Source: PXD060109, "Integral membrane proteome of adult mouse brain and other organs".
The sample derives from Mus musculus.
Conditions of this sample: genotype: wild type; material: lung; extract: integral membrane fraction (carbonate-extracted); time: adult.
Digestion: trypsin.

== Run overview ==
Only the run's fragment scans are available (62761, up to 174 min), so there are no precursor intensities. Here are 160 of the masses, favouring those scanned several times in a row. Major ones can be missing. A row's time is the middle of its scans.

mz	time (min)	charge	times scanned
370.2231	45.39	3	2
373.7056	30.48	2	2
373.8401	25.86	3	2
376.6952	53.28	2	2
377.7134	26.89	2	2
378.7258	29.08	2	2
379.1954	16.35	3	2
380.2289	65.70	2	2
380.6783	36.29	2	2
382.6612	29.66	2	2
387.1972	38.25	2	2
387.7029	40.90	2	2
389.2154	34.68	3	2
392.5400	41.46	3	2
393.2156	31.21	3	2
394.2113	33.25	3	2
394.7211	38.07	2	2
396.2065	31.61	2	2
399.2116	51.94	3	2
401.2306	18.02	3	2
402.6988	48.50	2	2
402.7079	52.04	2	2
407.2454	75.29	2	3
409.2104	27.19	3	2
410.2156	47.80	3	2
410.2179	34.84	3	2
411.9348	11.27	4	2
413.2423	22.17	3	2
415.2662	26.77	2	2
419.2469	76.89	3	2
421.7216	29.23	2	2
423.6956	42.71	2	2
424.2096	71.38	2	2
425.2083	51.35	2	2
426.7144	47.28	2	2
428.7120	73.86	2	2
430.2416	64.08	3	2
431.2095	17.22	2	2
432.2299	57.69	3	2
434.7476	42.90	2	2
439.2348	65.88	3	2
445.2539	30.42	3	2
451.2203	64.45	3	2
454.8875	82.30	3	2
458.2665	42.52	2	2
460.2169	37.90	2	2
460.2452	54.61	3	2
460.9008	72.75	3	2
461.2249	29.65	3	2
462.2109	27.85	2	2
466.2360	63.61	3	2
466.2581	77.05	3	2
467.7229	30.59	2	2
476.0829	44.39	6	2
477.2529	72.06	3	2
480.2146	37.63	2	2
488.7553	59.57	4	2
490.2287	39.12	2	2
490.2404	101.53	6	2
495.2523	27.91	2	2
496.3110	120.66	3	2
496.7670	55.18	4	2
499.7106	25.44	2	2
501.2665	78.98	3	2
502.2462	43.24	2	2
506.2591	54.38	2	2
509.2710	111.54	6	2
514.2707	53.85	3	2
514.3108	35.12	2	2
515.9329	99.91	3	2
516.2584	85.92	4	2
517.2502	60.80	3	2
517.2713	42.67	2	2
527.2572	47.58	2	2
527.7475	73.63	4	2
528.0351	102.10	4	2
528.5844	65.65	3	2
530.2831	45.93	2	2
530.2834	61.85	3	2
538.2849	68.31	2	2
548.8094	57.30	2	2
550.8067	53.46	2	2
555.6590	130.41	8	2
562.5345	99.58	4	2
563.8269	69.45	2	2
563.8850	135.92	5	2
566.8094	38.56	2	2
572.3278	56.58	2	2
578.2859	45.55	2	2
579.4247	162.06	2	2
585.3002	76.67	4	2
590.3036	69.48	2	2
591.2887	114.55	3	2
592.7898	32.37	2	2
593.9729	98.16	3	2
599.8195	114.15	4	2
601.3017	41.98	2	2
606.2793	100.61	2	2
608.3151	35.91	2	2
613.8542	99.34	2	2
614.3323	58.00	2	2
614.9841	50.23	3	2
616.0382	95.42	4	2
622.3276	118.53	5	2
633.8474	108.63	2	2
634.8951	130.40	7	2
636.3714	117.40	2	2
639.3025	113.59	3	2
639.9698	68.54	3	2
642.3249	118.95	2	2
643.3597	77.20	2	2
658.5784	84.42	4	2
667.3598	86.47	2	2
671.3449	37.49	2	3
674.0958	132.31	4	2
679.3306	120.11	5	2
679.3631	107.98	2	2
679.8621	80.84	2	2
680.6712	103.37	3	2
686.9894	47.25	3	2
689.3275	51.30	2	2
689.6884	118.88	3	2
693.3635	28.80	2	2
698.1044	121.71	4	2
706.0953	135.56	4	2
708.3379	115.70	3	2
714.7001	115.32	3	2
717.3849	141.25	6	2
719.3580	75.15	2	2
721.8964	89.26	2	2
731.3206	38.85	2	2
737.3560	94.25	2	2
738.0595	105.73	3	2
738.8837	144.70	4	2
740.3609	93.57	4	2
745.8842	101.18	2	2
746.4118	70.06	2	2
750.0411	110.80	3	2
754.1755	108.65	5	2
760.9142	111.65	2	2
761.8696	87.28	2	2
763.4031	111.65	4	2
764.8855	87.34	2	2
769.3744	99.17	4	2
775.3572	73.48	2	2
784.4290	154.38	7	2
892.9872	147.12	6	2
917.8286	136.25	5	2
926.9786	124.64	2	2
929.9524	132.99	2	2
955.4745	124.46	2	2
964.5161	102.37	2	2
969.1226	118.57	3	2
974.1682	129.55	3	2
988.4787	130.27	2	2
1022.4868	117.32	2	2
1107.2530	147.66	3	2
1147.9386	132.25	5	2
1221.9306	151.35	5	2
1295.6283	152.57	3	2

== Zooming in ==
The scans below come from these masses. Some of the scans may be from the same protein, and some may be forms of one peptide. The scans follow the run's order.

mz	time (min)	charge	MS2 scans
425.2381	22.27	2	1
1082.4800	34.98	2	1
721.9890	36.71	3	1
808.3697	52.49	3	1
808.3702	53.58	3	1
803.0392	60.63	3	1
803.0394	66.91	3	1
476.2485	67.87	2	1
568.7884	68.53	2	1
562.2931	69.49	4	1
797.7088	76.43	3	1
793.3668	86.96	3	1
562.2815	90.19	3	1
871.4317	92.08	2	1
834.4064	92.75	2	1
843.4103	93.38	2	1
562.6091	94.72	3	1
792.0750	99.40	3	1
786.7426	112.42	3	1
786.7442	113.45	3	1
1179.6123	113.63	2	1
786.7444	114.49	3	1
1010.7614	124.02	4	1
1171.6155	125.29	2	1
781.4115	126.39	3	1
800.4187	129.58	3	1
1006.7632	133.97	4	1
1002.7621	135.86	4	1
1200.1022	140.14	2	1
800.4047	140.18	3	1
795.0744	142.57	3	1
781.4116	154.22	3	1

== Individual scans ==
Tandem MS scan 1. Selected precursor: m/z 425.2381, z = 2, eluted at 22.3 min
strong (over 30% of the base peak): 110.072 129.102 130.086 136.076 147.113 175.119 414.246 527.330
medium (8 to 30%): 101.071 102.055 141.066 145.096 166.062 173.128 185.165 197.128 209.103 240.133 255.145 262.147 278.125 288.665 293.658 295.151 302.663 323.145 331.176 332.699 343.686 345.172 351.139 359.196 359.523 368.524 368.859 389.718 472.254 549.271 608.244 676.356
Top candidate: AGGHIAAPR
P(correct): 99%
Lower-ranked matches: n/a
Fragment matches: 101.071 a2, 110.072 imm H, 175.119 y1, 240.133 int. AAP, 255.145 y2-NH3, 295.151 a4, 323.145 b4, 332.699 y6^2, 389.718 y8^2, 414.246 y4, 527.330 y5

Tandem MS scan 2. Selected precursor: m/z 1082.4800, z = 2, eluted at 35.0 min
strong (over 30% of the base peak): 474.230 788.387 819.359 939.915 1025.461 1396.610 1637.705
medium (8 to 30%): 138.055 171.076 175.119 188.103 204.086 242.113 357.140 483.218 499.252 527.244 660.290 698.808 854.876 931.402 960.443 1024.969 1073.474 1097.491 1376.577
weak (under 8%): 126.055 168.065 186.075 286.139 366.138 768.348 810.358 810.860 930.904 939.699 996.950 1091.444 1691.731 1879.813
Top candidate: DGLP(ox)GAP(ox)GAP(ox)GEHGDKGEP(ox)GER
P(correct): 75%
Lower-ranked matches: n/a
Fragment matches: 171.076 int. P(ox)G, 175.119 y1, 242.113 int. P(ox)GA, 286.139 b3, 357.140 int. GEP(ox)G, 474.230 y4, 483.218 int. P(ox)GAP(ox)GA, 499.252 a6, 527.244 b6, 660.290 y6, 698.808 y13^2, 768.348 b9, 788.387 y7, 810.358 y16-H2O^2, 810.860 y16-NH3^2, 819.359 y16^2, 854.876 y17^2, 930.904 b20^2, 931.402 y19-NH3^2, 939.915 y19^2, 960.443 y9, 1024.969 y21^2, 1073.474 prec-H2O^2, 1097.491 y10, 1376.577 b15, 1396.610 y13, 1637.705 y16, 1691.731 y17-NH3

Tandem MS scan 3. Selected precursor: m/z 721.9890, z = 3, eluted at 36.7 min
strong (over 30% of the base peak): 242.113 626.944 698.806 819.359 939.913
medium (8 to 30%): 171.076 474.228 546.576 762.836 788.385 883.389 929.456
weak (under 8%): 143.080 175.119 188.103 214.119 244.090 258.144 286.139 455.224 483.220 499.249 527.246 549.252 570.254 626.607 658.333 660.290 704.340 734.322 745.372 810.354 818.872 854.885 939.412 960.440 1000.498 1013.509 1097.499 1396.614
Top candidate: DGLP(ox)GAP(ox)GAP(ox)GEHGDKGEP(ox)GER
P(correct): 75%
Lower-ranked matches: n/a
Fragment matches: 143.080 int. P(ox)G-CO, 171.076 int. P(ox)G, 175.119 y1, 242.113 int. P(ox)GA, 258.144 a3, 286.139 b3, 474.228 y4, 483.220 int. P(ox)GAP(ox)GA, 499.249 a6, 527.246 b6, 549.252 y10^2, 626.944 y19^3, 660.290 y6, 698.806 y13^2, 734.322 y14^2, 762.836 y15^2, 788.385 y7, 810.354 y16-H2O^2, 819.359 y16^2, 854.885 y17^2, 883.389 y18^2, 939.913 y19^2, 960.440 y9, 1097.499 y10, 1396.614 y13

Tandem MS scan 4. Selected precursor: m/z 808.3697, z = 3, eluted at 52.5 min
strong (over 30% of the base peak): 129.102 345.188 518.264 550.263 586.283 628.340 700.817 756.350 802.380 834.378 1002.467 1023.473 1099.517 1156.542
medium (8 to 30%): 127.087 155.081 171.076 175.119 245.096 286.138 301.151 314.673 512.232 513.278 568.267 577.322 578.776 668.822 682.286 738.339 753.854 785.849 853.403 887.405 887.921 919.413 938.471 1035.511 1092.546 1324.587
Top candidate: DGIKGDP(ox)GPP(ox)GPM(ox)GPP(ox)GGM(ox)P(ox)GLP(ox)GR
P(correct): 20%
Lower-ranked matches: DGIKGDP(ox)GPP(ox)GP(ox)MGPP(ox)GGM(ox)P(ox)GLP(ox)GR (15%)
The doubt is over which residue is modified.
Fragment matches (first sequence): 127.087 int. GP-CO, 155.081 int. GP, 171.076 int. P(ox)G, 175.119 y1, 245.096 int. PM(ox), 286.138 b3, 301.151 int. KGD, 314.673 y6^2, 345.188 y3, 518.264 y11-CH4SO^2, 550.263 y11^2, 568.267 b6-H2O, 578.776 y12^2, 586.283 b6, 628.340 y6, 668.822 y14-CH4SO^2, 700.817 y14^2, 738.339 b8-H2O, 753.854 y16-CH4SO^2, 756.350 b8, 785.849 y16^2, 802.380 y17-CH4SO^2, 834.378 y17^2, 853.403 b9, 919.413 y19^2, 938.471 y10-CH4SO, 1002.467 y10, 1023.473 b11, 1092.546 y12-CH4SO, 1099.517 y11, 1156.542 y12, 1324.587 b14

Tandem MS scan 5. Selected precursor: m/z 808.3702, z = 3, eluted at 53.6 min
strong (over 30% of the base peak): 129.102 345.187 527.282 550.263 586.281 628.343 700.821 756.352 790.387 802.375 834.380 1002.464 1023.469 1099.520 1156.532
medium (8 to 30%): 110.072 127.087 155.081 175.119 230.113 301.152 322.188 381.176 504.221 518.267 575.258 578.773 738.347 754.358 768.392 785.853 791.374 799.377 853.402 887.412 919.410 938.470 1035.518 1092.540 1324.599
Top candidate: DGIKGDP(ox)GPP(ox)GPM(ox)GPP(ox)GGM(ox)P(ox)GLP(ox)GR
P(correct): 25%
Lower-ranked matches: DGIKGDP(ox)GPP(ox)GP(ox)MGPP(ox)GGM(ox)P(ox)GLP(ox)GR (15%)
The doubt is over which residue is modified.
Fragment matches (first sequence): 127.087 int. GP-CO, 155.081 int. GP, 175.119 y1, 301.152 int. KGD, 345.187 y3, 381.176 int. P(ox)GPP(ox), 518.267 y11-CH4SO^2, 550.263 y11^2, 578.773 y12^2, 586.281 b6, 628.343 y6, 700.821 y14^2, 738.347 b8-H2O, 756.352 b8, 785.853 y16^2, 802.375 prec-H2O^3, 834.380 y17^2, 853.402 b9, 887.412 y19-CH4SO^2, 919.410 y19^2, 938.470 y10-CH4SO, 1002.464 y10, 1023.469 b11, 1035.518 y11-CH4SO, 1092.540 y12-CH4SO, 1099.520 y11, 1156.532 y12, 1324.599 b14

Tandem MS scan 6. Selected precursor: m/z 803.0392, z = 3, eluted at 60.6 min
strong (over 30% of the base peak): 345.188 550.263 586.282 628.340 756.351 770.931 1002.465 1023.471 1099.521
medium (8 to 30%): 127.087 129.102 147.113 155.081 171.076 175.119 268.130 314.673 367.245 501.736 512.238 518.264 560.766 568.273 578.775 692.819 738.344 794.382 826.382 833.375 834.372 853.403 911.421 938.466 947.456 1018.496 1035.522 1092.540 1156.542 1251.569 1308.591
Top candidate: DGIKGDP(ox)GPP(ox)GPMGPP(ox)GGM(ox)P(ox)GLP(ox)GR
P(correct): 40%
Lower-ranked matches: n/a
Fragment matches: 127.087 int. GP-CO, 155.081 int. GP, 171.076 int. P(ox)G, 175.119 y1, 268.130 b3-H2O, 314.673 y6^2, 345.188 y3, 501.736 y10^2, 512.238 b11^2, 518.264 y11-CH4SO^2, 550.263 y11^2, 560.766 b12^2, 568.273 b6-H2O, 578.775 y12^2, 586.282 b6, 628.340 y6, 692.819 y14^2, 738.344 b8-H2O, 756.351 b8, 794.382 y17-CH4SO^2, 826.382 y17^2, 853.403 b9, 911.421 y19^2, 938.466 y10-CH4SO, 1002.465 y10, 1023.471 b11, 1035.522 y11-CH4SO, 1092.540 y12-CH4SO, 1099.521 y11, 1156.542 y12, 1251.569 b13, 1308.591 b14

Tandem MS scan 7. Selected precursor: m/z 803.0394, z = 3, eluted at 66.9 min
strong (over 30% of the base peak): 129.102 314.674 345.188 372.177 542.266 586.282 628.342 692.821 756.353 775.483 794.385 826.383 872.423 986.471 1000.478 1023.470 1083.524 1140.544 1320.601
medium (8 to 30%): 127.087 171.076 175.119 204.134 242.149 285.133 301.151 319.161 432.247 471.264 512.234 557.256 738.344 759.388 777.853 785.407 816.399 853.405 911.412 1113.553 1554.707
Top candidate: DGIKGDP(ox)GPP(ox)GPM(ox)GPP(ox)GGMP(ox)GLP(ox)GR
P(correct): 50%
Lower-ranked matches: DGIKGDP(ox)GPP(ox)GP(ox)MGPP(ox)GGMP(ox)GLP(ox)GR (25%)
The doubt is over which residue is modified.
Fragment matches (first sequence): 171.076 int. P(ox)G, 175.119 y1, 285.133 b6-NH3^2, 301.151 int. KGD, 314.674 y6^2, 345.188 y3, 512.234 b11^2, 542.266 y11^2, 586.282 b6, 628.342 y6, 692.821 y14^2, 738.344 b8-H2O, 756.353 b8, 759.388 y7, 777.853 y16^2, 794.385 y17-CH4SO^2, 816.399 y8, 826.383 y17^2, 853.405 b9, 911.412 y19^2, 986.471 y10, 1023.470 b11, 1083.524 y11, 1140.544 y12, 1554.707 y16

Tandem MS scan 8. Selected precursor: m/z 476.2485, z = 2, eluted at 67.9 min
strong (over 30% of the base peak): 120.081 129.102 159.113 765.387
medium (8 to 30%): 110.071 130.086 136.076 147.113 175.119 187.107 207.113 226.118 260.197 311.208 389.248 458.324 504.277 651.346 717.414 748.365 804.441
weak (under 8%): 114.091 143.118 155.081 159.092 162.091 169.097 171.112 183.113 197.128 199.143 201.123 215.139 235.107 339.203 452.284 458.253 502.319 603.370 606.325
Top candidate: SVNFDTIR
P(correct): 99%
Lower-ranked matches: n/a
Fragment matches: 120.081 imm F, 159.113 a2, 169.097 b2-H2O, 175.119 y1, 187.107 b2, 197.128 int. TI-H2O, 215.139 int. TI, 389.248 y3, 504.277 y4, 651.346 y5, 748.365 y6-NH3, 765.387 y6

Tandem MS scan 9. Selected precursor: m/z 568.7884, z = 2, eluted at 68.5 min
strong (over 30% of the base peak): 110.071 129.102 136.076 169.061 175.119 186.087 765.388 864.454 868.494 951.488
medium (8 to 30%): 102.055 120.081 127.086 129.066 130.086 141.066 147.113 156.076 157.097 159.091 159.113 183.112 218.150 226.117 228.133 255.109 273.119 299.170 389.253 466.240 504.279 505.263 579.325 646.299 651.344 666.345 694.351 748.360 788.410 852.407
Against scan 8, this peptide measures about 185.08 Da heavier. Shared peaks include that scan's y1, y3, y4, y5 and y6.
Top candidate: GQSVNFDTIR
P(correct): 99%
Lower-ranked matches: n/a
Fragment matches: 120.081 imm F, 169.061 b2-NH3, 175.119 y1, 186.087 b2, 255.109 b3-H2O, 273.119 b3, 389.253 y3, 504.279 y4, 651.344 y5, 748.360 y6-NH3, 765.388 y6, 864.454 y7, 951.488 y8

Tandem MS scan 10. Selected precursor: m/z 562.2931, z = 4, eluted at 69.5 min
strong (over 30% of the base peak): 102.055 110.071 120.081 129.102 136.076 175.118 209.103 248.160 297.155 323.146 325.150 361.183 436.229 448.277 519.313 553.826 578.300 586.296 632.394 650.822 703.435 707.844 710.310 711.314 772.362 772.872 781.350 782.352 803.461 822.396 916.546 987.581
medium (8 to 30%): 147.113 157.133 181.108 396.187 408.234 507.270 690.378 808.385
Top candidate: AGGHIAAPRNPEENEAIASITK
P(correct): 99%
Lower-ranked matches: n/a
Fragment matches: 102.055 imm E, 110.071 imm H, 129.102 y1-H2O, 147.113 y1, 248.160 y2, 323.146 b4, 408.234 y8-NH3^2, 436.229 b5, 448.277 y4, 507.270 b6, 519.313 y5, 578.300 b7, 586.296 b12^2, 632.394 y6, 650.822 b13^2, 703.435 y7, 707.844 b14^2, 772.362 b15^2

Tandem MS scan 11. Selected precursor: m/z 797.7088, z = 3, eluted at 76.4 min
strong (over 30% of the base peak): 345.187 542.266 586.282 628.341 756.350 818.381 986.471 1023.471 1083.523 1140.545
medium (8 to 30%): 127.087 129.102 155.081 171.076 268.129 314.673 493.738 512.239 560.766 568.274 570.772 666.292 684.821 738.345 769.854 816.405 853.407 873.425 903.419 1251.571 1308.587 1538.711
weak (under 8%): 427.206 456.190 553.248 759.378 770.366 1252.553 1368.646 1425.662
Top candidate: DGIKGDP(ox)GPP(ox)GPMGPP(ox)GGMP(ox)GLP(ox)GR
P(correct): 75%
Lower-ranked matches: n/a
Fragment matches: 127.087 int. GP-CO, 155.081 int. GP, 171.076 int. P(ox)G, 268.129 b3-H2O, 314.673 y6^2, 345.187 y3, 427.206 b9^2, 456.190 int. P(ox)GPMG, 493.738 y10^2, 512.239 b11^2, 542.266 y11^2, 560.766 b12^2, 568.274 b6-H2O, 570.772 y12^2, 586.282 b6, 628.341 y6, 684.821 y14^2, 738.345 b8-H2O, 756.350 b8, 759.378 y7, 769.854 y16^2, 816.405 y8, 818.381 y17^2, 853.407 b9, 873.425 y9, 903.419 y19^2, 986.471 y10, 1023.471 b11, 1083.523 y11, 1140.545 y12, 1251.571 b13, 1308.587 b14, 1368.646 y14, 1425.662 y15, 1538.711 y16

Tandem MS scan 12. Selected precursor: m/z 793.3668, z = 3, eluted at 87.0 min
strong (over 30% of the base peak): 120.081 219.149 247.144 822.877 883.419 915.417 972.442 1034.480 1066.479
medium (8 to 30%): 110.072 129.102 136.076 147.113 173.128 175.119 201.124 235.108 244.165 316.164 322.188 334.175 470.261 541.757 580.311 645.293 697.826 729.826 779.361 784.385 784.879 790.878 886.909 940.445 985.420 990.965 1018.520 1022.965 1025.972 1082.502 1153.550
Top candidate: VFSTNGQSVNFDTIREM(ox)C(cam)TR
P(correct): 99%
Lower-ranked matches: n/a
Fragment matches: 120.081 imm F, 175.119 y1, 219.149 a2, 235.108 int. FS, 247.144 b2, 316.164 b3-H2O, 334.175 b3, 541.757 y8^2, 697.826 y11-CH4SO^2, 729.826 y11^2, 779.361 y12^2, 790.878 y13-CH4SO^2, 822.877 y13^2, 883.419 y15-CH4SO^2, 886.909 y14^2, 915.417 y15^2, 940.445 y16-CH4SO^2, 972.442 y16^2, 990.965 y17-CH4SO^2, 1022.965 y17^2, 1034.480 y18-CH4SO^2, 1066.479 y18^2, 1082.502 y8

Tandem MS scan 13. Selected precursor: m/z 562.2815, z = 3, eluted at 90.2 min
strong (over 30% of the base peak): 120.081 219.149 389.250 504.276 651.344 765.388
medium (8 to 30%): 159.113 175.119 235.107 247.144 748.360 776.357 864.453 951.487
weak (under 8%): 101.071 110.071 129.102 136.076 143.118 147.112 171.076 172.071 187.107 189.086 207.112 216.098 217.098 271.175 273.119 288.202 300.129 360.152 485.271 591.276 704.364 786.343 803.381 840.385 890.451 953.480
Compared with scan 9, this peptide measures about 548.26 Da heavier. Shared peaks include scan 9's y1, y3, y4, y5, y6, y7 and y8.
Top candidate: VFSTNGQSVNFDTIR
P(correct): 99%
Lower-ranked matches: n/a
Fragment matches: 101.071 imm Q, 120.081 imm F, 159.113 int. SV-CO, 171.076 int. ST-H2O, 172.071 int. NG, 175.119 y1, 187.107 int. SV, 189.086 int. ST, 207.112 int. FS-CO, 216.098 int. TN, 217.098 int. FS-H2O, 219.149 a2, 235.107 int. FS, 247.144 b2, 271.175 y2-NH3, 273.119 int. TNG, 288.202 y2, 300.129 int. NGQ, 360.152 int. STNG, 389.250 y3, 504.276 y4, 651.344 y5, 748.360 y6-NH3, 765.388 y6, 864.453 y7, 951.487 y8

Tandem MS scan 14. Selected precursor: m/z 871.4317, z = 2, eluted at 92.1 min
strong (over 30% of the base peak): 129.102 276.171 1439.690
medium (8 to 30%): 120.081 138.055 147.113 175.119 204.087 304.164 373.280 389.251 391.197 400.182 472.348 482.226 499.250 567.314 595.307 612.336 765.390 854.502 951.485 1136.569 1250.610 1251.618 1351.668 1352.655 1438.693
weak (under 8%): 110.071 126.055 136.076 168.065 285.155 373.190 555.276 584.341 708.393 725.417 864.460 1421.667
Relative to scan 13, the neutral mass is about 57.03 Da heavier. Recurring here: scan 13's y1, y3, y6, y7 and y8. Moved by the same mass: scan 13's b2 to 304.164.
Top candidate: (cam)-VFSTNGQSVNFDTIR
P(correct): 65%
Lower-ranked matches: n/a
Fragment matches: 120.081 imm F, 129.102 a1, 175.119 y1, 276.171 a2, 304.164 b2, 373.190 b3-H2O, 389.251 y3, 391.197 b3, 765.390 y6, 864.460 y7, 951.485 y8, 1136.569 y10, 1250.610 y11, 1251.618 y11 isotope, 1351.668 y12, 1421.667 y13-NH3, 1438.693 y13, 1439.690 y13 isotope

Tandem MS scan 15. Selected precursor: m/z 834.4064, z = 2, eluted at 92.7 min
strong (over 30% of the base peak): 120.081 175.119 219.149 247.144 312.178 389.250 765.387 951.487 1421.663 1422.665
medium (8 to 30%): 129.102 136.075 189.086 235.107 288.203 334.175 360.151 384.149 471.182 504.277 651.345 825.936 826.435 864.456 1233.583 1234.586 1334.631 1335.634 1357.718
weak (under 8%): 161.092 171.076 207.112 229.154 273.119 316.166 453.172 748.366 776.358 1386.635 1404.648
Top candidate: VFSTN(-nh3)GQSVNFDTIR
P(correct): 45%
Lower-ranked matches: VFSTNGQ(-nh3)SVNFDTIR (25%)
The doubt is over which residue is modified.
Fragment matches (first sequence): 120.081 imm F, 161.092 int. ST-CO, 171.076 int. ST-H2O, 175.119 y1, 189.086 int. ST, 207.112 int. FS-CO, 219.149 a2, 235.107 int. FS, 247.144 b2, 273.119 int. GQS, 288.203 y2, 316.166 b3-H2O, 334.175 b3, 384.149 int. TN(-nh3)GQ, 389.250 y3, 504.277 y4, 651.345 y5, 748.366 y6-NH3, 765.387 y6, 776.358 y14-NH3^2, 864.456 y7, 951.487 y8, 1233.583 y11, 1234.586 y11 isotope, 1334.631 y12, 1335.634 y12 isotope, 1404.648 y13-NH3, 1421.663 y13, 1422.665 y13 isotope

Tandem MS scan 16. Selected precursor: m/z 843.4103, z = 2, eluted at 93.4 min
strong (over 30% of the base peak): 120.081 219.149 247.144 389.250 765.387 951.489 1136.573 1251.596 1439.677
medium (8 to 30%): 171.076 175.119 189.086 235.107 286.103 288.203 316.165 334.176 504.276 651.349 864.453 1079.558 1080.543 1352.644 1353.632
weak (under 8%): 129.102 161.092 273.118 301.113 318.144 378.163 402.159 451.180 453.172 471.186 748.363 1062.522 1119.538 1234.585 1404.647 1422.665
Against scan 13, this peptide measures about 0.98 Da heavier. Recurring here: scan 13's y1, y2, y3, y4, y5, y6, y7 and y8.
Top candidate: VFSTN(deam)GQSVNFDTIR
P(correct): 99%
Lower-ranked matches: n/a
Fragment matches: 120.081 imm F, 161.092 int. ST-CO, 171.076 int. ST-H2O, 175.119 y1, 189.086 int. ST, 219.149 a2, 235.107 int. FS, 247.144 b2, 273.118 int. GQS, 288.203 y2, 301.113 int. N(deam)GQ, 316.165 b3-H2O, 334.176 b3, 389.250 y3, 402.159 int. TN(deam)GQ, 451.180 int. FSTN(deam), 504.276 y4, 651.349 y5, 748.363 y6-NH3, 765.387 y6, 864.453 y7, 951.489 y8, 1062.522 y9-NH3, 1079.558 y9, 1119.538 y10-NH3, 1136.573 y10, 1251.596 y11, 1352.644 y12, 1439.677 y13

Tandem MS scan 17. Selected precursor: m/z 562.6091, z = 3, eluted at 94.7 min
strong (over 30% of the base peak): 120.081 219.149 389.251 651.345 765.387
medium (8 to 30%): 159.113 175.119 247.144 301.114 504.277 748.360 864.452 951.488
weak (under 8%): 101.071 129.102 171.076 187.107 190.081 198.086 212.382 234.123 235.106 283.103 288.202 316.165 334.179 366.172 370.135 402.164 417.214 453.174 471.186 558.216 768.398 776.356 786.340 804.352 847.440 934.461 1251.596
The same neutral mass as scan 16, at another charge. Shared peaks include scan 16's y2, y3, y4, y5, y6, y7, y8 and y11.
Top candidate: VFSTN(deam)GQSVNFDTIR
P(correct): 90%
Lower-ranked matches: n/a
Fragment matches: 101.071 imm Q, 120.081 imm F, 159.113 int. SV-CO, 175.119 y1, 187.107 int. SV, 219.149 a2, 235.106 int. FS, 247.144 b2, 288.202 y2, 301.114 int. N(deam)GQ, 316.165 b3-H2O, 334.179 b3, 389.251 y3, 402.164 int. TN(deam)GQ, 417.214 b4-H2O, 504.277 y4, 651.345 y5, 748.360 y6-NH3, 765.387 y6, 804.352 b8-H2O, 864.452 y7, 934.461 y8-NH3, 951.488 y8, 1251.596 y11

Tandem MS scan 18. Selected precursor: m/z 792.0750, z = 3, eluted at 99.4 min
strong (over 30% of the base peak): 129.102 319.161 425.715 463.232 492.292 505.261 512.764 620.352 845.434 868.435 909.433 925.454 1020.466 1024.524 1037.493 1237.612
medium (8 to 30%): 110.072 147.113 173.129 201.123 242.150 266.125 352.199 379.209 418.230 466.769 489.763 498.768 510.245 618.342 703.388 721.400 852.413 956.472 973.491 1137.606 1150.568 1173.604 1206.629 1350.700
Top candidate: HQILQTM(ox)GVLSLQGSM(ox)LSVGDK
P(correct): 99%
Lower-ranked matches: n/a
Fragment matches: 110.072 imm H, 129.102 y1-H2O, 147.113 y1, 173.129 int. LS-CO, 201.123 int. LS, 242.150 int. QI, 266.125 b2, 319.161 y3, 352.199 b6-H2O^2, 379.209 b3, 418.230 y4, 425.715 b7-H2O^2, 463.232 b8^2, 492.292 b4, 505.261 y5, 510.245 y10-H2O^2, 512.764 b9^2, 618.342 y6, 620.352 b5, 703.388 b6-H2O, 721.400 b6, 845.434 y9-CH4SO, 852.413 y8, 868.435 b7, 909.433 y9, 925.454 b8, 973.491 y10-CH4SO, 1020.466 y10-NH3, 1024.524 b9, 1037.493 y10, 1137.606 b10, 1150.568 y11, 1173.604 y12-CH4SO, 1206.629 b11-H2O, 1237.612 y12, 1350.700 y13

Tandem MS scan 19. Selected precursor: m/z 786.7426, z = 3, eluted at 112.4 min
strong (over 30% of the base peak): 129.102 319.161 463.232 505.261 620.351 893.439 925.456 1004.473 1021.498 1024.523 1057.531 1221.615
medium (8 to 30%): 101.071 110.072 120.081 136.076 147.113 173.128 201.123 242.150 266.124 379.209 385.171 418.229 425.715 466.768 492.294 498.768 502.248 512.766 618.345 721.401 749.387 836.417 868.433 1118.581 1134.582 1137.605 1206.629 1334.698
Against scan 18, this peptide measures about 16.00 Da lighter. Recurring here: that scan's b9, b9^2, b10, y1, y3, y4, y5 and y6. Moved by the same mass: that scan's y8 to 836.417, y9 to 893.439, y10 to 1021.498, y11 to 1134.582, y12 to 1221.615.
Top candidate: HQILQTM(ox)GVLSLQGSMLSVGDK
P(correct): 99%
Lower-ranked matches: n/a
Fragment matches: 101.071 imm Q, 110.072 imm H, 129.102 y1-H2O, 147.113 y1, 173.128 int. LS-CO, 201.123 int. LS, 242.150 int. QI, 266.124 b2, 319.161 y3, 379.209 b3, 418.229 y4, 425.715 b7-H2O^2, 463.232 b8^2, 492.294 b4, 502.248 y10-H2O^2, 505.261 y5, 512.766 b9^2, 618.345 y6, 620.351 b5, 721.401 b6, 749.387 y7, 836.417 y8, 868.433 b7, 893.439 y9, 925.456 b8, 1004.473 y10-NH3, 1021.498 y10, 1024.523 b9, 1134.582 y11, 1137.605 b10, 1206.629 b11-H2O, 1221.615 y12, 1334.698 y13

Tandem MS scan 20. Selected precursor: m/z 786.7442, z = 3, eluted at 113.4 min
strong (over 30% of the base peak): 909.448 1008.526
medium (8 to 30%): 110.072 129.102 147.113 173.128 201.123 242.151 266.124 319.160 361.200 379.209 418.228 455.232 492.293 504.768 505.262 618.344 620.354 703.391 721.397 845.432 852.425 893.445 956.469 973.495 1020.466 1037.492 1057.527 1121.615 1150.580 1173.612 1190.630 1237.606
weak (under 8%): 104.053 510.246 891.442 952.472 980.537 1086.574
The same precursor as scan 19. A modification may sit on another residue here, which would move the fragments between the two sites. The peaks in common include that scan's b4, b5, b6, y1, y3, y4, y5 and y6.
Top candidate: HQILQTMGVLSLQGSM(ox)LSVGDK
P(correct): 99%
Lower-ranked matches: n/a
Fragment matches: 104.053 imm M, 110.072 imm H, 129.102 y1-H2O, 147.113 y1, 173.128 int. LS-CO, 201.123 int. LS, 242.151 int. QI, 266.124 b2, 319.160 y3, 361.200 b6^2, 379.209 b3, 418.228 y4, 455.232 b8^2, 492.293 b4, 504.768 b9^2, 505.262 y5, 510.246 y10-H2O^2, 618.344 y6, 620.354 b5, 703.391 b6-H2O, 721.397 b6, 845.432 y9-CH4SO, 852.425 b7, 891.442 b8-H2O, 909.448 b8, 973.495 y10-CH4SO, 980.537 a9, 1008.526 b9, 1020.466 y10-NH3, 1037.492 y10, 1086.574 y11-CH4SO, 1121.615 b10, 1150.580 y11, 1173.612 y12-CH4SO, 1190.630 b11-H2O, 1237.606 y12

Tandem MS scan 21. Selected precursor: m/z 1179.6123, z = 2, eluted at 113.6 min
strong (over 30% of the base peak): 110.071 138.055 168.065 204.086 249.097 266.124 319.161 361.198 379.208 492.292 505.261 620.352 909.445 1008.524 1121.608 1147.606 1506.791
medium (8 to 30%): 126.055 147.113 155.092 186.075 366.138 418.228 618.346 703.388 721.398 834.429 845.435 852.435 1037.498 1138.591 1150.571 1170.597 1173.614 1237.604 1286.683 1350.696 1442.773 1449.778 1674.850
The same neutral mass as scan 20, in a different charge state and at about the same time. The peaks in common include scan 20's y1, y3, y4, y5, y6, y10, y11 and y12.
Top candidate: HQILQTMGVLSLQGSM(ox)LSVGDK
P(correct): 99%
Lower-ranked matches: n/a
Fragment matches: 110.071 imm H, 147.113 y1, 249.097 b2-NH3, 266.124 b2, 319.161 y3, 361.198 b3-H2O, 379.208 b3, 418.228 y4, 492.292 b4, 505.261 y5, 618.346 y6, 620.352 b5, 703.388 b6-H2O, 721.398 b6, 834.429 b7-H2O, 845.435 y9-CH4SO, 852.435 b7, 1008.524 b9, 1037.498 y10, 1121.608 b10, 1147.606 prec-CH4SO^2, 1150.571 y11, 1170.597 prec-H2O^2, 1173.614 y12-CH4SO, 1237.604 y12, 1286.683 y13-CH4SO, 1350.696 y13, 1442.773 y15-CH4SO, 1449.778 b13, 1506.791 b14

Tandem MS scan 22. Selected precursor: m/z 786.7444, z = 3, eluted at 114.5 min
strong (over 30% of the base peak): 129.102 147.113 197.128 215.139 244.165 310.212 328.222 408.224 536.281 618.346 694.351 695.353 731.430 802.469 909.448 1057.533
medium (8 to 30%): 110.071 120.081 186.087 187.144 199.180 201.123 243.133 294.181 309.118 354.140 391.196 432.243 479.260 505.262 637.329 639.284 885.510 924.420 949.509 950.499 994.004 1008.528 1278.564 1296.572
The same precursor as scan 20. Recurring here: scan 20's b9, y1, y5 and y6.
Top candidate: HQILQTMGVLSLQGSM(ox)LSVGDK
P(correct): 55%
Lower-ranked matches: n/a
Fragment matches: 110.071 imm H, 129.102 y1-H2O, 147.113 y1, 505.262 y5, 618.346 y6, 1008.528 b9

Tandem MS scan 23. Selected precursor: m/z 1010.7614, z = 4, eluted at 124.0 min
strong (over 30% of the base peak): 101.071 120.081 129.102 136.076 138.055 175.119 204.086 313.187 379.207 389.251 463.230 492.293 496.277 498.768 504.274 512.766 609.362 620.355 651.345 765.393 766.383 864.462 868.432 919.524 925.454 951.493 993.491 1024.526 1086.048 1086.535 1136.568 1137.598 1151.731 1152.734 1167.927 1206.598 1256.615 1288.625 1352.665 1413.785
Relative to scan 18, the neutral mass is about 1665.81 Da heavier. The peaks in common include scan 18's b4, b5, b7, b8, b8^2, b9, b9^2 and b10.
Top candidate: HQILQTM(ox)GVLSLQGSM(ox)LSVGDKVFSTNGQSVNFDTIR
P(correct): 90%
Lower-ranked matches: n/a
Fragment matches: 101.071 imm Q, 120.081 imm F, 175.119 y1, 379.207 b3, 389.251 y3, 463.230 b8^2, 492.293 b4, 504.274 y4, 512.766 b9^2, 620.355 b5, 651.345 y5, 765.393 y6, 864.462 y7, 868.432 b7, 925.454 b8, 951.493 y8, 1024.526 b9, 1086.048 y20^2, 1136.568 y10, 1137.598 b10

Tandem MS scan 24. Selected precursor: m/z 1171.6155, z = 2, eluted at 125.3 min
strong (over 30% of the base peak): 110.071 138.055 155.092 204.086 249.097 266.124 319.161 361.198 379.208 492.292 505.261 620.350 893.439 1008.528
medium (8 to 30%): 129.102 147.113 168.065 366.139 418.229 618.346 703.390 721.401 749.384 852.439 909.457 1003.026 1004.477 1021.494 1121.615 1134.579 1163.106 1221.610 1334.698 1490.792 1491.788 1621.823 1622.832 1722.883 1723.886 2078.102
Relative to scan 19, this peptide measures about 15.99 Da lighter. Shared peaks include that scan's y5, y6, y7, y9, y10, y11, y12 and y13. Shifted by that mass: that scan's b7 to 852.439, b8 to 909.457, b9 to 1008.528, b10 to 1121.615.
Top candidate: HQILQTMGVLSLQGSMLSVGDK
P(correct): 99%
Lower-ranked matches: n/a
Fragment matches: 110.071 imm H, 129.102 y1-H2O, 147.113 y1, 249.097 b2-NH3, 266.124 b2, 319.161 y3, 361.198 b3-H2O, 379.208 b3, 418.229 y4, 492.292 b4, 505.261 y5, 618.346 y6, 620.350 b5, 703.390 b6-H2O, 721.401 b6, 749.384 y7, 852.439 b7, 893.439 y9, 909.457 b8, 1004.477 y10-NH3, 1008.528 b9, 1021.494 y10, 1121.615 b10, 1134.579 y11, 1163.106 prec-NH3^2, 1221.610 y12, 1334.698 y13, 1490.792 y15, 1491.788 y15 isotope, 1621.823 y16, 1622.832 y16 isotope, 1722.883 y17, 1723.886 y17 isotope

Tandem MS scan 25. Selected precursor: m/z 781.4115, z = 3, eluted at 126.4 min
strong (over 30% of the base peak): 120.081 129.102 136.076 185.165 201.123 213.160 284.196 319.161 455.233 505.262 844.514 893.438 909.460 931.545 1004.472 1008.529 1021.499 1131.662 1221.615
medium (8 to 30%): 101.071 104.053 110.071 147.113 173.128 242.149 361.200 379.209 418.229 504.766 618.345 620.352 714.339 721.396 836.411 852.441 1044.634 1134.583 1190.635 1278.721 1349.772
Same neutral mass as scan 24, at another charge. Shared peaks include that scan's y3, y4, y5, y6, y9, y10, y11 and y12.
Top candidate: HQILQTMGVLSLQGSMLSVGDK
P(correct): 99%
Lower-ranked matches: n/a
Fragment matches: 101.071 imm Q, 104.053 imm M, 110.071 imm H, 129.102 y1-H2O, 147.113 y1, 173.128 int. LS-CO, 185.165 int. VL-CO, 201.123 int. LS, 213.160 int. VL, 242.149 int. QI, 319.161 y3, 361.200 b6^2, 379.209 b3, 418.229 y4, 455.233 b8^2, 504.766 b9^2, 505.262 y5, 618.345 y6, 620.352 b5, 721.396 b6, 836.411 y8, 852.441 b7, 893.438 y9, 909.460 b8, 1004.472 y10-NH3, 1008.529 b9, 1021.499 y10, 1134.583 y11, 1190.635 b11-H2O, 1221.615 y12

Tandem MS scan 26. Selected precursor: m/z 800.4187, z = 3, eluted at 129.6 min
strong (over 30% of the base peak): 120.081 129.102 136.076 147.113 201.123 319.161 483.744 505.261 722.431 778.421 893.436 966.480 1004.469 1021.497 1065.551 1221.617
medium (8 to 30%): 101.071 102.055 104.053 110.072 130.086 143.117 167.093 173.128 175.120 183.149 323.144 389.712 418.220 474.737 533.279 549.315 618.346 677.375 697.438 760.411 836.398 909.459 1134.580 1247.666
Compared with scan 24, the neutral mass is about 57.02 Da heavier. The peaks in common include scan 24's y1, y3, y5, y6, y9, y10, y11 and y12. Moved by the same mass: scan 24's b2 to 323.144, b4 to 549.315, b5 to 677.375, b6 to 778.421, b7 to 909.459.
Top candidate: H(cam)QILQTMGVLSLQGSMLSVGDK
P(correct): 70%
Lower-ranked matches: (cam)-HQILQTMGVLSLQGSMLSVGDK (5%)
The doubt is over which residue is modified.
Fragment matches (first sequence): 101.071 imm Q, 104.053 imm M, 110.072 imm H, 129.102 y1-H2O, 130.086 y1-NH3, 147.113 y1, 167.093 a1, 173.128 int. LS-CO, 201.123 int. LS, 319.161 y3, 323.144 b2, 389.712 b6^2, 418.220 b3-H2O, 474.737 b8-H2O^2, 483.744 b8^2, 505.261 y5, 533.279 b9^2, 549.315 b4, 618.346 y6, 677.375 b5, 760.411 b6-H2O, 778.421 b6, 893.436 y9, 909.459 b7, 966.480 b8, 1004.469 y10-NH3, 1021.497 y10, 1065.551 b9, 1134.580 y11, 1221.617 y12, 1247.666 b11-H2O

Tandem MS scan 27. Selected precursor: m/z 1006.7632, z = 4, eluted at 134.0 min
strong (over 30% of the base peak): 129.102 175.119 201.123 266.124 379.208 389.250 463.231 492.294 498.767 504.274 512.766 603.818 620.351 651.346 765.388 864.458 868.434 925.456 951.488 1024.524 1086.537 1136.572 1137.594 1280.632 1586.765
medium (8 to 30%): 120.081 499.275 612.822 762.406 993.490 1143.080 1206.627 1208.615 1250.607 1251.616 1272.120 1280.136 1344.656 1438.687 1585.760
Against scan 23, the neutral mass is about 15.99 Da lighter. Recurring here: scan 23's y1, y3, y4, y5, y6, y7, y8 and y10.
Top candidate: HQILQTM(ox)GVLSLQGSMLSVGDKVFSTNGQSVNFDTIR
P(correct): 99%
Lower-ranked matches: n/a
Fragment matches: 120.081 imm F, 175.119 y1, 201.123 int. LS, 266.124 b2, 379.208 b3, 389.250 y3, 463.231 b8^2, 492.294 b4, 504.274 y4, 512.766 b9^2, 603.818 b11-H2O^2, 612.822 b11^2, 620.351 b5, 651.346 y5, 765.388 y6, 864.458 y7, 868.434 b7, 925.456 b8, 951.488 y8, 1024.524 b9, 1136.572 y10, 1206.627 b11-H2O, 1250.607 y11, 1251.616 y23^2, 1280.136 y24^2, 1280.632 y24^2 isotope, 1438.687 y13, 1585.760 y14, 1586.765 y14 isotope

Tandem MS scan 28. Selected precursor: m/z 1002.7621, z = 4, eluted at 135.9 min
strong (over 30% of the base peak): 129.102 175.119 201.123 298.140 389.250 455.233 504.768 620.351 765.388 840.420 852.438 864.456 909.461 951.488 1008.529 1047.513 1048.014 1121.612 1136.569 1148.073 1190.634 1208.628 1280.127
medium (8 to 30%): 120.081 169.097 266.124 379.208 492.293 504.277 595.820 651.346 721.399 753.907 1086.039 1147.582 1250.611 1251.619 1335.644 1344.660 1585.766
Compared with scan 27, the neutral mass is about 16.00 Da lighter. The peaks in common include scan 27's y6, y7, y8, y10, y11, y14, y23^2 and y24^2. Moved by the same mass, divided by the ion's charge: scan 27's b7 to 852.438, b8 to 909.461, b8^2 to 455.233, b9 to 1008.529, b9^2 to 504.768.
Top candidate: HQILQTMGVLSLQGSMLSVGDKVFSTNGQSVNFDTIR
P(correct): 99%
Lower-ranked matches: n/a
Fragment matches: 120.081 imm F, 175.119 y1, 201.123 int. LS, 266.124 b2, 379.208 b3, 389.250 y3, 455.233 b8^2, 492.293 b4, 504.277 y4, 504.768 b9^2, 595.820 b11-H2O^2, 620.351 b5, 651.346 y5, 721.399 b6, 753.907 b14^2, 765.388 y6, 852.438 b7, 864.456 y7, 909.461 b8, 951.488 y8, 1008.529 b9, 1086.039 y20^2, 1121.612 b10, 1136.569 y10, 1190.634 b11-H2O, 1250.611 y11, 1251.619 y23^2, 1280.127 y24^2, 1335.644 y25-NH3^2, 1585.766 y14

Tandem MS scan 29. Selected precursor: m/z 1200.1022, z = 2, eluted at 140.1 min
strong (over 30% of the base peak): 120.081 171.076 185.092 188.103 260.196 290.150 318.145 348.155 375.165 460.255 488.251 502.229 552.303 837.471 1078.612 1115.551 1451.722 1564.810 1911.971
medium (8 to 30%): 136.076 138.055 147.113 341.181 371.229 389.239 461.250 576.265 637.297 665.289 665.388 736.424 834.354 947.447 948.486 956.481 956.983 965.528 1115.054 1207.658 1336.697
Top candidate: GLP(ox)GFP(ox)AYLDEELQTALYEIK
P(correct): 70%
Lower-ranked matches: n/a
Fragment matches: 120.081 imm F, 136.076 imm Y, 147.113 y1, 171.076 int. P(ox)G, 185.092 int. P(ox)A, 260.196 y2, 318.145 int. P(ox)GF, 341.181 b4, 348.155 int. P(ox)AY, 371.229 y3-H2O, 389.239 y3, 460.255 a5, 488.251 b5, 502.229 int. P(ox)GFP(ox)A, 552.303 y4, 576.265 int. P(ox)AYLD, 665.289 int. P(ox)GFP(ox)AY, 665.388 y5, 736.424 y6, 837.471 y7, 948.486 b9, 956.481 y16^2, 956.983 y16^2 isotope, 965.528 y8, 1078.612 y9, 1115.054 y19^2, 1115.551 y19^2 isotope, 1207.658 y10, 1336.697 y11, 1451.722 y12, 1564.810 y13, 1911.971 y16

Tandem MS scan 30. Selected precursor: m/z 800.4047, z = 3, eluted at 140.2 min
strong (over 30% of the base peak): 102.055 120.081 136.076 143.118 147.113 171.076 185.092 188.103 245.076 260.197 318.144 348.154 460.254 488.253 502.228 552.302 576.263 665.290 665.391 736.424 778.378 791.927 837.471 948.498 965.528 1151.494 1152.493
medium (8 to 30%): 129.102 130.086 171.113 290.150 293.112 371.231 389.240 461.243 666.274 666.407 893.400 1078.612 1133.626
Top candidate: GLP(ox)GFP(ox)AYLDEELQTALYEIK
P(correct): 70%
Lower-ranked matches: n/a
Fragment matches: 102.055 imm E, 120.081 imm F, 129.102 y1-H2O, 130.086 y1-NH3, 136.076 imm Y, 143.118 a2, 147.113 y1, 171.076 int. P(ox)G, 171.113 b2, 185.092 int. P(ox)A, 245.076 int. DE, 260.197 y2, 293.112 int. YE, 318.144 int. P(ox)GF, 348.154 int. P(ox)AY, 371.231 y3-H2O, 389.240 y3, 460.254 a5, 488.253 b5, 502.228 int. P(ox)GFP(ox)A, 552.302 y4, 576.263 int. P(ox)AYLD, 665.290 int. P(ox)GFP(ox)AY, 665.391 y5, 736.424 y6, 837.471 y7, 965.528 y8, 1078.612 y9

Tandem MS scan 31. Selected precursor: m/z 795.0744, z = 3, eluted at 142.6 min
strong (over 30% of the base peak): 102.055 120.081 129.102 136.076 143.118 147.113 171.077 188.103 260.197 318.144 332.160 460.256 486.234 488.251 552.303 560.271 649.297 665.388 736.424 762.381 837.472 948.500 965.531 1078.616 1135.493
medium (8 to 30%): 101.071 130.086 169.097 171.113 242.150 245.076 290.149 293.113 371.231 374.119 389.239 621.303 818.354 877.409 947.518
Top candidate: GLP(ox)GFPAYLDEELQTALYEIK
P(correct): 70%
Lower-ranked matches: n/a
Fragment matches: 101.071 imm Q, 102.055 imm E, 120.081 imm F, 129.102 y1-H2O, 130.086 y1-NH3, 136.076 imm Y, 143.118 a2, 147.113 y1, 169.097 int. PA, 171.077 int. P(ox)G, 171.113 b2, 242.150 int. LQ, 245.076 int. DE, 260.197 y2, 293.113 int. YE, 318.144 int. P(ox)GF, 332.160 int. PAY, 371.231 y3-H2O, 374.119 int. DEE, 389.239 y3, 460.256 a5, 486.234 int. P(ox)GFPA, 488.251 b5, 552.303 y4, 560.271 int. PAYLD, 649.297 int. P(ox)GFPAY, 665.388 y5, 736.424 y6, 837.472 y7, 947.518 y8-H2O, 965.531 y8, 1078.616 y9

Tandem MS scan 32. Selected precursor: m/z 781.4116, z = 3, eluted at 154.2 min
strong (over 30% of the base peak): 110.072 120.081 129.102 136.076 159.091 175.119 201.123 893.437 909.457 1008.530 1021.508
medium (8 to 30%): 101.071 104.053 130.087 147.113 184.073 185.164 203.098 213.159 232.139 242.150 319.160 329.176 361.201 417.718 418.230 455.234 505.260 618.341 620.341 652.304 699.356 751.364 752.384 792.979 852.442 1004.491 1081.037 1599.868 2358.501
The same precursor as scan 25, but 28 min later. The peaks in common include scan 25's b9, y1, y3, y4, y5, y6, y9 and y10.
Top candidate: HQILQTMGVLSLQGSMLSVGDK
P(correct): 99%
Lower-ranked matches: n/a
Fragment matches: 101.071 imm Q, 104.053 imm M, 110.072 imm H, 129.102 y1-H2O, 130.087 y1-NH3, 147.113 y1, 185.164 int. VL-CO, 201.123 int. LS, 213.159 int. VL, 242.150 int. QI, 319.160 y3, 361.201 b6^2, 417.718 b7-H2O^2, 418.230 y4, 455.234 b8^2, 505.260 y5, 618.341 y6, 620.341 b5, 852.442 b7, 893.437 y9, 909.457 b8, 1004.491 y10-NH3, 1008.530 b9, 1021.508 y10

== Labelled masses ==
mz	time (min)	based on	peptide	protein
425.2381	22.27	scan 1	AGGHIAAPR	Sftpa1
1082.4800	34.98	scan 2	DGLP(ox)GAP(ox)GAP(ox)GEHGDKGEP(ox)GER (uncertain)	Sftpa1, if the peptide is right
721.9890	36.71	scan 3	DGLP(ox)GAP(ox)GAP(ox)GEHGDKGEP(ox)GER (uncertain)	Sftpa1, if the peptide is right
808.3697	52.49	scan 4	DGIKGDP(ox)GPP(ox)GPM(ox)GPP(ox)GGM(ox)P(ox)GLP(ox)GR (only a guess)	Sftpa1, if the peptide is right
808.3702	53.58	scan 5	DGIKGDP(ox)GPP(ox)GPM(ox)GPP(ox)GGM(ox)P(ox)GLP(ox)GR (only a guess)	Sftpa1, if the peptide is right
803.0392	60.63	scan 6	DGIKGDP(ox)GPP(ox)GPMGPP(ox)GGM(ox)P(ox)GLP(ox)GR (only a guess)	Sftpa1, if the peptide is right
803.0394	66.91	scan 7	DGIKGDP(ox)GPP(ox)GPM(ox)GPP(ox)GGMP(ox)GLP(ox)GR (only a guess)	Sftpa1, if the peptide is right
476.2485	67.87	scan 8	SVNFDTIR	Sftpa1
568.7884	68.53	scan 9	GQSVNFDTIR	Sftpa1
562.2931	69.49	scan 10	AGGHIAAPRNPEENEAIASITK	Sftpa1
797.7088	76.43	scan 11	DGIKGDP(ox)GPP(ox)GPMGPP(ox)GGMP(ox)GLP(ox)GR (uncertain)	Sftpa1, if the peptide is right
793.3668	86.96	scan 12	VFSTNGQSVNFDTIREM(ox)C(cam)TR	Sftpa1
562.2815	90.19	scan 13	VFSTNGQSVNFDTIR	Sftpa1
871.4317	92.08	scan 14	(cam)-VFSTNGQSVNFDTIR (uncertain)	Sftpa1, if the peptide is right
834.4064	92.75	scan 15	VFSTN(-nh3)GQSVNFDTIR (only a guess)	Sftpa1, if the peptide is right
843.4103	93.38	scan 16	VFSTN(deam)GQSVNFDTIR	Sftpa1
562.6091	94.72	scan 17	VFSTN(deam)GQSVNFDTIR	Sftpa1
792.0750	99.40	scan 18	HQILQTM(ox)GVLSLQGSM(ox)LSVGDK	Sftpa1
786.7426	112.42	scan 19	HQILQTM(ox)GVLSLQGSMLSVGDK	Sftpa1
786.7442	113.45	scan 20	HQILQTMGVLSLQGSM(ox)LSVGDK	Sftpa1
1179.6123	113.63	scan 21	HQILQTMGVLSLQGSM(ox)LSVGDK	Sftpa1
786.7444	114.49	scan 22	HQILQTMGVLSLQGSM(ox)LSVGDK (uncertain)	Sftpa1, if the peptide is right
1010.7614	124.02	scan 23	HQILQTM(ox)GVLSLQGSM(ox)LSVGDKVFSTNGQSVNFDTIR	Sftpa1
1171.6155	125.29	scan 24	HQILQTMGVLSLQGSMLSVGDK	Sftpa1
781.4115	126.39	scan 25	HQILQTMGVLSLQGSMLSVGDK	Sftpa1
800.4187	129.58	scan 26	H(cam)QILQTMGVLSLQGSMLSVGDK (uncertain)	Sftpa1, if the peptide is right
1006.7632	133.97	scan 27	HQILQTM(ox)GVLSLQGSMLSVGDKVFSTNGQSVNFDTIR	Sftpa1
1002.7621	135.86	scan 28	HQILQTMGVLSLQGSMLSVGDKVFSTNGQSVNFDTIR	Sftpa1
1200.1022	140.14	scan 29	GLP(ox)GFP(ox)AYLDEELQTALYEIK (uncertain)	a variant or close relative of Sftpa1, if the peptide is right
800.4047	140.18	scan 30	GLP(ox)GFP(ox)AYLDEELQTALYEIK (uncertain)	a variant or close relative of Sftpa1, if the peptide is right
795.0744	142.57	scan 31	GLP(ox)GFPAYLDEELQTALYEIK (uncertain)	a variant or close relative of Sftpa1, if the peptide is right
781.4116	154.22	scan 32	HQILQTMGVLSLQGSMLSVGDK	Sftpa1

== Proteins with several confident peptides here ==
- Scans 1, 8, 9, 10, 12, 13, 16, 17, 18, 19, 20, 21, 23, 24, 25, 27, 28 and 32: 8 peptides of Pulmonary surfactant-associated protein A (Sftpa1, P35242). These scans cover residues 116-179 of its 248 residues. Scans 2, 3, 4, 5, 6, 7, 11, 14, 15, 22, 26, 29, 30 and 31 may belong here too.